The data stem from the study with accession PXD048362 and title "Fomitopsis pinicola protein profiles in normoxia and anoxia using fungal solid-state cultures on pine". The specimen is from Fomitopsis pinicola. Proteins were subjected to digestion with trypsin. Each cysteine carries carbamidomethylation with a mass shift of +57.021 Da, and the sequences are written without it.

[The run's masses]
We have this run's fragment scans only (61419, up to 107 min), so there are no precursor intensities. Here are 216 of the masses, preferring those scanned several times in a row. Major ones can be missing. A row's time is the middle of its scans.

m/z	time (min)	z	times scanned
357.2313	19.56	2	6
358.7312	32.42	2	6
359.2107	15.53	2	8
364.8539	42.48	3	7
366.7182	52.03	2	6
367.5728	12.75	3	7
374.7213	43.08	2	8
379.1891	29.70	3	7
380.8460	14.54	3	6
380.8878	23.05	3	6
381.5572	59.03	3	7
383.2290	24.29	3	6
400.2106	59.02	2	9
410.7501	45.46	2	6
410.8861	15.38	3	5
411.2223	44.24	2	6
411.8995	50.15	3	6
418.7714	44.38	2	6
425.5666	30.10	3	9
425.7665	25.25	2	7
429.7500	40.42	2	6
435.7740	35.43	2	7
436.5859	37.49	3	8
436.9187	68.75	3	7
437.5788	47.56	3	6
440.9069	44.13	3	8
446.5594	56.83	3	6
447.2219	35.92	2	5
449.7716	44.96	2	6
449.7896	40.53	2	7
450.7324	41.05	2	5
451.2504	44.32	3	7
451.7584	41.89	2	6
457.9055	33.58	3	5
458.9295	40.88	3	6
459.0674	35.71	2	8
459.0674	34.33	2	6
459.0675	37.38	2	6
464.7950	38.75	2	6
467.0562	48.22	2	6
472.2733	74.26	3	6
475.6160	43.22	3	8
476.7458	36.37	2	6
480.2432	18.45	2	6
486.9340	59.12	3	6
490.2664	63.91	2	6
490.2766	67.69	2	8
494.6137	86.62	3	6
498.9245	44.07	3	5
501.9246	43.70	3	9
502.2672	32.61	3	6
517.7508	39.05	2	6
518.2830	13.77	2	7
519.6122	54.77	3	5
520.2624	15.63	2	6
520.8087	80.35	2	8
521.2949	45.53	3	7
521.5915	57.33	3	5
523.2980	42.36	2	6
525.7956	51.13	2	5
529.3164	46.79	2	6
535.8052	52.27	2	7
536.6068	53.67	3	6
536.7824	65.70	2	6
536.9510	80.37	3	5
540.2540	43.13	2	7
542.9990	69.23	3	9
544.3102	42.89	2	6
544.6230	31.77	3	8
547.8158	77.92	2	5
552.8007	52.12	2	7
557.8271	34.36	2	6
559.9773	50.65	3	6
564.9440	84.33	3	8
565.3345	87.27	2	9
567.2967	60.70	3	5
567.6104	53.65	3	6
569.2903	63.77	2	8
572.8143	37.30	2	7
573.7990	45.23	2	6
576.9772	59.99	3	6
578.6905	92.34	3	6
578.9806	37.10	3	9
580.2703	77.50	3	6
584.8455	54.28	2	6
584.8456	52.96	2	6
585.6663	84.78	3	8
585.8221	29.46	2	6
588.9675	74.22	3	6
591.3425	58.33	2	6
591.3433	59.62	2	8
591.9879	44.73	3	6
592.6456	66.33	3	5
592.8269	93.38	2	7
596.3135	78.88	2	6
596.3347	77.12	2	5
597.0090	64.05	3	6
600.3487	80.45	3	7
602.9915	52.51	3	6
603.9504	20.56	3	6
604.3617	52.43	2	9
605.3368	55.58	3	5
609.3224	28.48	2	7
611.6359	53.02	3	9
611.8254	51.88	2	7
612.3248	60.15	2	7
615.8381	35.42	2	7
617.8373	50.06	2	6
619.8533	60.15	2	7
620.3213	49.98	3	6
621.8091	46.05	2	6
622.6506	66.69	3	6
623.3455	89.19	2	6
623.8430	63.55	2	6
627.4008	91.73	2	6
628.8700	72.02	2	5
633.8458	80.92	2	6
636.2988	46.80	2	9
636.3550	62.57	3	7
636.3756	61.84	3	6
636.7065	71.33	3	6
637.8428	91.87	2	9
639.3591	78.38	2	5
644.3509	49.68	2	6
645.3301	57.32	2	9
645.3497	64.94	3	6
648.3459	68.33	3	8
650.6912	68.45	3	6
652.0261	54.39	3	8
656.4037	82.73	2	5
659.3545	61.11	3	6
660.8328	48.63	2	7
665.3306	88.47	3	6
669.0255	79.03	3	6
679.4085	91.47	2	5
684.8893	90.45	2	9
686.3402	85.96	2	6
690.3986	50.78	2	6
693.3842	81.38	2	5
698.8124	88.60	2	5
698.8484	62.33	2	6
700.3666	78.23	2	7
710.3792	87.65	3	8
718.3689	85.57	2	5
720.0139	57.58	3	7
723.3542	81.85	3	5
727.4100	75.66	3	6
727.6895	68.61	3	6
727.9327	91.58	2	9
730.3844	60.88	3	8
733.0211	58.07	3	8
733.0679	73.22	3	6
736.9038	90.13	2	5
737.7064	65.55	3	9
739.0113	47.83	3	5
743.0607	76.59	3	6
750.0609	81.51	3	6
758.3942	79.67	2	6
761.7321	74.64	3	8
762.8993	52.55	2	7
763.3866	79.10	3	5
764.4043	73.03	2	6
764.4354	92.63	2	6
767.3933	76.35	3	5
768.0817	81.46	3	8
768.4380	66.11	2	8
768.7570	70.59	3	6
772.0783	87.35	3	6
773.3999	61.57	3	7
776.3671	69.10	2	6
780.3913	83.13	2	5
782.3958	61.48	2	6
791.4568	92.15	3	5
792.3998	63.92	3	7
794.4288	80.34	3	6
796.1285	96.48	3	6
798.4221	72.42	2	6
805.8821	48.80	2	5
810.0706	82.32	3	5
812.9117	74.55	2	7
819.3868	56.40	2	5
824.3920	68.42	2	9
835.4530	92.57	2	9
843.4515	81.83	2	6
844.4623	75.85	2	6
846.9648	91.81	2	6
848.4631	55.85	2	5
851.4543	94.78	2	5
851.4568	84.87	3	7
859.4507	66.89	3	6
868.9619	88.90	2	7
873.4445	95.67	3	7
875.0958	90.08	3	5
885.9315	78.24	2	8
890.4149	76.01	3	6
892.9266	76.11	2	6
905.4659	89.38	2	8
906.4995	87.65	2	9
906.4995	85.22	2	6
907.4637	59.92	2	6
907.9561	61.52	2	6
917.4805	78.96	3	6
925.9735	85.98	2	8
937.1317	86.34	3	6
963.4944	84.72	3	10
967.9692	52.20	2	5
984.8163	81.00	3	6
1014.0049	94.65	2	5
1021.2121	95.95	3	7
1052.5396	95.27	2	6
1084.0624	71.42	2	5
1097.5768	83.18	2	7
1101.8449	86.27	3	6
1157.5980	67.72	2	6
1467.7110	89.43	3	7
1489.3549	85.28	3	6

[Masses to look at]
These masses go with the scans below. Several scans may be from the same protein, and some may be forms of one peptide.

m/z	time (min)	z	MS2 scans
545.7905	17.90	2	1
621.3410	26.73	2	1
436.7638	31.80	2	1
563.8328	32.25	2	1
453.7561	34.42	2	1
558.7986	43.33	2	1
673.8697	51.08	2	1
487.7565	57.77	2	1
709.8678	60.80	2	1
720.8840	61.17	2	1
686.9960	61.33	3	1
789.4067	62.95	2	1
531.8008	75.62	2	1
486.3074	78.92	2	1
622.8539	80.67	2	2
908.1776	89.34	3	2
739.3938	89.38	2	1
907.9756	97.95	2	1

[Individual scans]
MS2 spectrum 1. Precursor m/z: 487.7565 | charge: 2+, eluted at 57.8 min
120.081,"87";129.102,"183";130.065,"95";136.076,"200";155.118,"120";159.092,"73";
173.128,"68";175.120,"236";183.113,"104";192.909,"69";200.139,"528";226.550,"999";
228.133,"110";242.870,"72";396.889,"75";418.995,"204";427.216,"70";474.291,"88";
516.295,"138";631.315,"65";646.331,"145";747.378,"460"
Peak identities: {"159.092": "imm. W", "175.120": "y1", "200.139": "a2", "228.133": "b2", "474.291": "y3", "646.331": "y5", "747.378": "y6"}
Hits: {"NLTGDWLR": "75%"}

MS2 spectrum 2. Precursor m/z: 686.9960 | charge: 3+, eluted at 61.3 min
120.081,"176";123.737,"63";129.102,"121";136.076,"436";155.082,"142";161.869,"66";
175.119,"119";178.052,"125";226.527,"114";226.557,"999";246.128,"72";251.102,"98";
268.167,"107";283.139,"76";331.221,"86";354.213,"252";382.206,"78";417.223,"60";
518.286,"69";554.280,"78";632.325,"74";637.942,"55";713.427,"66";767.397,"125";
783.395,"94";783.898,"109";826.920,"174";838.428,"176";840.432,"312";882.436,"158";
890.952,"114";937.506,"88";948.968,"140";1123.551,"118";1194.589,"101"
Peak identities: {"120.081": "imm. F", "136.076": "imm. Y", "175.119": "y1", "251.102": "a2", "331.221": "y2", "518.286": "y8²⁺", "783.395": "y13²⁺", "783.898": "y13²⁺ iso1", "826.920": "y14²⁺", "882.436": "y15-NH3²⁺", "890.952": "y15²⁺"}
Hits: {"YDQSSQSIDVTLFEDRR": "90%"}
Likely interfering peptide: AGGPVPGLFAAGEVAGGVHGANR [z=3] - b4 283.139, y4 417.223, y5 554.280, y8 767.397, y9 838.428, y10 937.506

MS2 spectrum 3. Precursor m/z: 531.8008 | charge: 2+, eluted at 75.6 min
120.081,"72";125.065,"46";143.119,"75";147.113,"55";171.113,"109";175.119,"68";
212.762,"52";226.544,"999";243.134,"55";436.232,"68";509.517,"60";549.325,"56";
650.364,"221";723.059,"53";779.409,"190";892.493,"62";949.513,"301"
Peak identities: {"120.081": "imm. F", "143.119": "a2", "171.113": "b2", "175.119": "y1", "243.134": "int(LE)", "436.232": "y3", "650.364": "y5", "779.409": "y6", "892.493": "y7", "949.513": "y8"}
Hits: {"IGLETLFNR": "99%"}

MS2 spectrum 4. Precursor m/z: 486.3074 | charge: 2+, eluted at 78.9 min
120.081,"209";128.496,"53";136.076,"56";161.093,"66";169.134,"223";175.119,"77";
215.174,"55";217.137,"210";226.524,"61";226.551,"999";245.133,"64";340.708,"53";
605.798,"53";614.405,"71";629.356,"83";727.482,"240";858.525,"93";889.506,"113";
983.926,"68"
Peak identities: {"175.119": "y1", "217.137": "a2", "245.133": "b2", "614.405": "y5", "727.482": "y6", "858.525": "y7"}
Hits: {"IMLVNLLR": "99%"}

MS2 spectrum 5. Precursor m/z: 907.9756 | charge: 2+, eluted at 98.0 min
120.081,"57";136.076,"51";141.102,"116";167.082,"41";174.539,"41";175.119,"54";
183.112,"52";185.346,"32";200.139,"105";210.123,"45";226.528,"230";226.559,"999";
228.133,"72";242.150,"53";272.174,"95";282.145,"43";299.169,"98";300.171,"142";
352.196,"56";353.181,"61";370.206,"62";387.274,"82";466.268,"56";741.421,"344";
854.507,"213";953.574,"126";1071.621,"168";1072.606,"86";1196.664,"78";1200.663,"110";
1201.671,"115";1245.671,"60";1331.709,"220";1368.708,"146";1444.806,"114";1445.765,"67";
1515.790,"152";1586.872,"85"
Peak identities: {"120.081": "imm. F", "175.119": "y1", "272.174": "a2", "300.171": "b2", "741.421": "y6", "854.507": "y7", "953.574": "y8", "1196.664": "y10", "1368.708": "y12", "1515.790": "y13"}
Hits: {"LWFGDNEVLPEINLR": "99%"}
Likely interfering peptide: QVAALMEYPPLVDLVR [z=2] - b2 228.133, b3 299.169, b4 370.206, y9 1071.621, y10 1200.663

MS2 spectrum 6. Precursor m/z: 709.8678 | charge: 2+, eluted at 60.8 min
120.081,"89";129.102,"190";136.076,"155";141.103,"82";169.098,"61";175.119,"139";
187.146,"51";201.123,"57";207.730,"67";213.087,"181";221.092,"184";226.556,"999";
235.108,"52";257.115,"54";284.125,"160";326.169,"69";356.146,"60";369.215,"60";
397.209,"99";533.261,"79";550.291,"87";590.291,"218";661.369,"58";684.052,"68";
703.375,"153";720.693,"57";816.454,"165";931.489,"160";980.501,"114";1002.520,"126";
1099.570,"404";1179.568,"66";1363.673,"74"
Peak identities: {"136.076": "imm. Y", "175.119": "y1", "221.092": "b2", "284.125": "int(PAD)", "397.209": "int(PADI)", "550.291": "y10²⁺", "590.291": "y5", "703.375": "y6", "816.454": "y7", "931.489": "y8", "1002.520": "y9", "1099.570": "y10"}
Hits: {"YGVPADIIAQTDR": "99%"}

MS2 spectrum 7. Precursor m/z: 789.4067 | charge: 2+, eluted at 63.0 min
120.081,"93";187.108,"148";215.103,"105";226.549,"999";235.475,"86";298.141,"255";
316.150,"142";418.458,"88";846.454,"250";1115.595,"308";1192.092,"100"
Peak identities: {"120.081": "imm. F", "187.108": "a2", "215.103": "b2", "298.141": "b3-H2O", "316.150": "b3", "846.454": "y8", "1115.595": "y11"}
Hits: {"DVTFPTAPSTEITAK": "90%"}

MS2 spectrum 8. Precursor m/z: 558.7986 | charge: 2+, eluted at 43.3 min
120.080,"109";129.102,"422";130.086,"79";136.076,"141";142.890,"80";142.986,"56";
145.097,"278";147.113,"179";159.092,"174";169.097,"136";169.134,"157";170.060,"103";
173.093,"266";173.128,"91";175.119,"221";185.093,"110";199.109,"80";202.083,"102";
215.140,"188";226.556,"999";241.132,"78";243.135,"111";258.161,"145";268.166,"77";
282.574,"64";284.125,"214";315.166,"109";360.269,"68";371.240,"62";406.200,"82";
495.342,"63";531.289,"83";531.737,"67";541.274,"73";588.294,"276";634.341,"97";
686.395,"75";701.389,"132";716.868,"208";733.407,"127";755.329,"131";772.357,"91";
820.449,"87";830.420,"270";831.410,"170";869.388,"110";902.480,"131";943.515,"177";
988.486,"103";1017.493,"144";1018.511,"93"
Peak identities: {"145.097": "a2", "173.093": "b2", "175.119": "y1", "268.166": "b3-H2O", "371.240": "y3", "588.294": "y5", "701.389": "y6", "830.420": "y7", "943.515": "y8"}
Hits: {"TALELGCPVR at M+1": "99%"}

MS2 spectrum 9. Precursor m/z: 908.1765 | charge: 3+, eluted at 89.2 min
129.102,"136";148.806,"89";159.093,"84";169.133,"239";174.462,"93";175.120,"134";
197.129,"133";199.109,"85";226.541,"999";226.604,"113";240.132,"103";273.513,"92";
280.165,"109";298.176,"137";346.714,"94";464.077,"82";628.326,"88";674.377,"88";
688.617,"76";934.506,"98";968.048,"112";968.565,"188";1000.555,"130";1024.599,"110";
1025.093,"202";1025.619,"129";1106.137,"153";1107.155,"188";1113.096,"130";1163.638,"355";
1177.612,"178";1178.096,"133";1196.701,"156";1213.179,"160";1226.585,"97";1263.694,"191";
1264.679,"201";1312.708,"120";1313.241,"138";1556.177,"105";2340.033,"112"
Peak identities: {"169.133": "a2", "175.120": "y1", "197.129": "b2", "280.165": "b3-H2O", "298.176": "b3", "674.377": "y6", "968.048": "y19²⁺", "1024.599": "y20²⁺", "1025.093": "b20²⁺", "1106.137": "y21²⁺", "1163.638": "y22²⁺", "1196.701": "y12", "1213.179": "y23²⁺", "1263.694": "y24²⁺"}
Hits: {"VPTVDYLSTRPSPLPVGVVASLAVER": "90%"}

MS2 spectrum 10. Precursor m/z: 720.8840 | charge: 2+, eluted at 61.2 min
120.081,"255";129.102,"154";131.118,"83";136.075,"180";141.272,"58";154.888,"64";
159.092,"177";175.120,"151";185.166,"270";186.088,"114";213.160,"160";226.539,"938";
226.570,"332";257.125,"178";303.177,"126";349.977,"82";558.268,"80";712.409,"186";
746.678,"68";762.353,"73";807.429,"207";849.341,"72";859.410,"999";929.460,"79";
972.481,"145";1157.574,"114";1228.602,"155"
Peak identities: {"159.092": "imm. W", "175.120": "y1", "185.166": "a2", "186.088": "int(GQ)", "213.160": "b2", "257.125": "int(AGQ)", "303.177": "y3", "762.353": "y7", "859.410": "y8", "972.481": "y9", "1157.574": "y11", "1228.602": "y12"}
Hits: {"LVAGQIPTGWDAGR": "99%"}

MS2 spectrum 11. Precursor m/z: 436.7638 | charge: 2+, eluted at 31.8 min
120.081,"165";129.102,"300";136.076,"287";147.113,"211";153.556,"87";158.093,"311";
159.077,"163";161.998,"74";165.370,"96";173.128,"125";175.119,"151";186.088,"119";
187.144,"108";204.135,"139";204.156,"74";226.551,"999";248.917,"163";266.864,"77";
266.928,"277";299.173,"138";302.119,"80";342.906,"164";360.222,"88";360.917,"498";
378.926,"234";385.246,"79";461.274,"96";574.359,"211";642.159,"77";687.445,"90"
Peak identities: {"129.102": "y1-H2O", "147.113": "y1", "158.093": "a2", "186.088": "b2", "204.135": "y2", "299.173": "b3", "360.222": "y4", "385.246": "int(LLTG)", "461.274": "y5", "574.359": "y6", "687.445": "y7"}
Hits: {"NALLTGVGK": "99%"}

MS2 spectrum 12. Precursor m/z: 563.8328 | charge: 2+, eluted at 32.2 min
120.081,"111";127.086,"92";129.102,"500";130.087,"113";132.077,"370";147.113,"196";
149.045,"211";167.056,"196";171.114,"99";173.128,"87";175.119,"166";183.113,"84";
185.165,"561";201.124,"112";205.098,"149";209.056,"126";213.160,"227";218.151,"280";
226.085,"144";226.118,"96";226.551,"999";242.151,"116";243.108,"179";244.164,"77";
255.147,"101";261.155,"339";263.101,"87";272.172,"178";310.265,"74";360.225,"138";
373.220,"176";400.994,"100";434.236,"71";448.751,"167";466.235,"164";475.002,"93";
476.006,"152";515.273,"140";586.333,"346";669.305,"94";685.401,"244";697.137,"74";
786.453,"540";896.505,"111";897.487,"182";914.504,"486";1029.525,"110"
Peak identities: {"175.119": "y1", "185.165": "a2", "213.160": "b2", "255.147": "y2-NH3", "272.172": "y2", "373.220": "y3", "448.751": "y8-H2O²⁺", "586.333": "y5", "685.401": "y6", "786.453": "y7", "896.505": "y8-H2O", "897.487": "y8-NH3", "914.504": "y8"}
Hits: {"VLQTVNVTPR": "99%"}

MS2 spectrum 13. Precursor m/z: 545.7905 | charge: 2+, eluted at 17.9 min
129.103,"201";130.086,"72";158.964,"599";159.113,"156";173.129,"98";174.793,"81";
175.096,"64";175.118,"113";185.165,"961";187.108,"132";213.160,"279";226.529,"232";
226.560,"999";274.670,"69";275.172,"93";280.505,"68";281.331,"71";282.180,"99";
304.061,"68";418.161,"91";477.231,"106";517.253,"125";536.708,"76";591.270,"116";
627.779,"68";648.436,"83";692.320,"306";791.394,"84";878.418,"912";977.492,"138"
Peak identities: {"129.103": "y1-H2O", "130.086": "y1-NH3", "185.165": "a2", "187.108": "y2-NH3", "213.160": "b2", "275.172": "y3", "282.180": "b3-H2O", "418.161": "int(TNSD)", "477.231": "y5", "591.270": "y6", "692.320": "y7", "791.394": "y8", "878.418": "y9", "977.492": "y10"}
Hits: {"IVSVTNSDAGK": "99%"}

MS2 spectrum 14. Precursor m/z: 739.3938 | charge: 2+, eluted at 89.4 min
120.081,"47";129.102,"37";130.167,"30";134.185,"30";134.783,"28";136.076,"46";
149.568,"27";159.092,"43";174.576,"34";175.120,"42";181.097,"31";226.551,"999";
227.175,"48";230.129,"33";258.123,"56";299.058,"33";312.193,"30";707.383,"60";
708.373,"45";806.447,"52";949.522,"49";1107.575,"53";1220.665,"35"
Peak identities: {"136.076": "imm. Y", "159.092": "imm. W", "175.120": "y1", "230.129": "a2", "258.123": "b2", "707.383": "y6", "806.447": "y7", "1107.575": "y10", "1220.665": "y11"}
Hits: {"AWLDSVVAVYAQR": "90%"}

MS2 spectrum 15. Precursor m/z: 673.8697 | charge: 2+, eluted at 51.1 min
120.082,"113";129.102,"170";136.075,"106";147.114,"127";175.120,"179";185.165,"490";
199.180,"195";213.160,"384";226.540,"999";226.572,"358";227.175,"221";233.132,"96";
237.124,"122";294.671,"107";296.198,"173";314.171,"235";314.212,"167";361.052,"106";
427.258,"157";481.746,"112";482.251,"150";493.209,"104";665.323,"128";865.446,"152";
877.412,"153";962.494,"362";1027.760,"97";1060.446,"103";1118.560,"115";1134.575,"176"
Peak identities: {"120.082": "imm. F", "129.102": "y1-H2O", "147.114": "y1", "185.165": "a2", "213.160": "b2", "296.198": "b3-H2O", "314.212": "b3", "481.746": "y9²⁺", "865.446": "y8", "962.494": "y9", "1134.575": "y11"}
Hits: {"LVTAPAFDTANVK": "90%"}

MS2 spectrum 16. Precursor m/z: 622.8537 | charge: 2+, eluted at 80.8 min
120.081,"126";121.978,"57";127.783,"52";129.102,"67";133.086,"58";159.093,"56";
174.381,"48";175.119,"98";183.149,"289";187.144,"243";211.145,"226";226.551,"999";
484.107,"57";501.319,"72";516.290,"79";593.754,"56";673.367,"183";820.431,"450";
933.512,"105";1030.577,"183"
Peak identities: {"120.081": "imm. F", "175.119": "y1", "183.149": "int(LP-CO)", "187.144": "a2", "211.145": "int(LP)", "501.319": "y4", "673.367": "y6", "820.431": "y7", "933.512": "y8", "1030.577": "y9"}
Hits: {"TLPLFGDINVR": "99%"}

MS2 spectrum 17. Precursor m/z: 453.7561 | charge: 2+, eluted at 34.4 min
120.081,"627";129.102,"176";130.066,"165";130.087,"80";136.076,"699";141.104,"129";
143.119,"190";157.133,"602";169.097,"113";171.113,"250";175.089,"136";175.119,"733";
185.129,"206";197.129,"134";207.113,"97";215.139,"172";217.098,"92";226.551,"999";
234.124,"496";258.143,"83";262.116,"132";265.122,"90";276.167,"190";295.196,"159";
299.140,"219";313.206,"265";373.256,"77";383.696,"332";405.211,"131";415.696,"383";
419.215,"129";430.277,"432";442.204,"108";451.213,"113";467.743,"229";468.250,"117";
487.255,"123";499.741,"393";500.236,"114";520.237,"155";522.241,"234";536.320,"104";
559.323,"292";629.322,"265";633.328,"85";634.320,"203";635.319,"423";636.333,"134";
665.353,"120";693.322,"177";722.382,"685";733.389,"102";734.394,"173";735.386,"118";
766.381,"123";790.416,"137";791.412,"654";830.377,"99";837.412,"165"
Peak identities: {"136.076": "imm. Y", "157.133": "a2", "175.119": "y1", "185.129": "b2", "373.256": "y3", "430.277": "y4", "559.323": "y5", "633.328": "b6", "722.382": "y6"}
Hits: {"ALYEGVVR": "99%"}

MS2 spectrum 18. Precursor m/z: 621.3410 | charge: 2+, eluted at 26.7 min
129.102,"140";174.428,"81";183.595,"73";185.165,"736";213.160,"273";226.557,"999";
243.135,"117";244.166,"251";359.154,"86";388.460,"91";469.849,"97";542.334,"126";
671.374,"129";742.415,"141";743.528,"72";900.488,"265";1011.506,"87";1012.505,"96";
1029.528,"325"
Peak identities: {"129.102": "y1-H2O", "185.165": "a2", "213.160": "b2", "243.135": "int(LE)", "244.166": "y2", "542.334": "y5", "671.374": "y6", "742.415": "y7", "900.488": "y9", "1011.506": "y10-H2O", "1012.505": "y10-NH3", "1029.528": "y10"}
Hits: {"VLEGTAEVAQPK": "99%"}

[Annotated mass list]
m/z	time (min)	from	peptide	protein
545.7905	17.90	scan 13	IVSVTNSDAGK	Fatty acid synthase subunit alpha (S8EEG1)
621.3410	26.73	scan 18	VLEGTAEVAQPK	Fatty acid synthase subunit alpha (S8EEG1)
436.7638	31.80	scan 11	NALLTGVGK	Fatty acid synthase subunit alpha (S8EEG1)
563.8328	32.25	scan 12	VLQTVNVTPR	Fatty acid synthase subunit alpha (S8EEG1)
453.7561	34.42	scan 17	ALYEGVVR	Fatty acid synthase subunit alpha (S8EEG1)
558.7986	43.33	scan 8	TALELGCPVR at M+1	Fatty acid synthase subunit alpha (S8EEG1)
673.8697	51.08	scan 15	LVTAPAFDTANVK	Fatty acid synthase subunit alpha (S8EEG1)
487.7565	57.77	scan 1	NLTGDWLR (uncertain)	Fatty acid synthase subunit alpha (S8EEG1), if the peptide is right
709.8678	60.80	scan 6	YGVPADIIAQTDR	Fatty acid synthase subunit alpha (S8EEG1)
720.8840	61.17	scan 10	LVAGQIPTGWDAGR	Fatty acid synthase subunit alpha (S8EEG1)
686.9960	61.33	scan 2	YDQSSQSIDVTLFEDRR	Fatty acid synthase subunit alpha (S8EEG1)
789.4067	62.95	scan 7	DVTFPTAPSTEITAK	Fatty acid synthase subunit alpha (S8EEG1)
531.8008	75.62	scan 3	IGLETLFNR	Fatty acid synthase subunit alpha (S8EEG1)
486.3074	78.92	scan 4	IMLVNLLR	Fatty acid synthase subunit alpha (S8EEG1)
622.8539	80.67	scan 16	TLPLFGDINVR	Fatty acid synthase subunit alpha (S8EEG1)
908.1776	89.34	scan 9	VPTVDYLSTRPSPLPVGVVASLAVER	Fatty acid synthase subunit alpha (S8EEG1)
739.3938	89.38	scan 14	AWLDSVVAVYAQR	Fatty acid synthase subunit alpha (S8EEG1)
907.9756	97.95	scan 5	LWFGDNEVLPEINLR	Fatty acid synthase subunit alpha (S8EEG1)

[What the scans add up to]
- Scans 2, 3, 4, 5, 6, 7, 8, 9, 10, 11, 12, 13, 14, 15, 16, 17 and 18: 17 peptides of Fatty acid synthase subunit alpha (FOMPIDRAFT_96274, S8EEG1, Fomitopsis schrenkii). These scans cover residues 1098-1123, 1223-1239, 1278-1292, 1388-1398, 1665-1676, 1764-1774, 2350-2362, 2554-2568, 2633-2640, 2721-2729, 2833-2840, 2883-2891, 3015-3024, 3221-3247, 3429-3438 and 3773-3785 of its 3919 residues. Scan 1 may belong here too.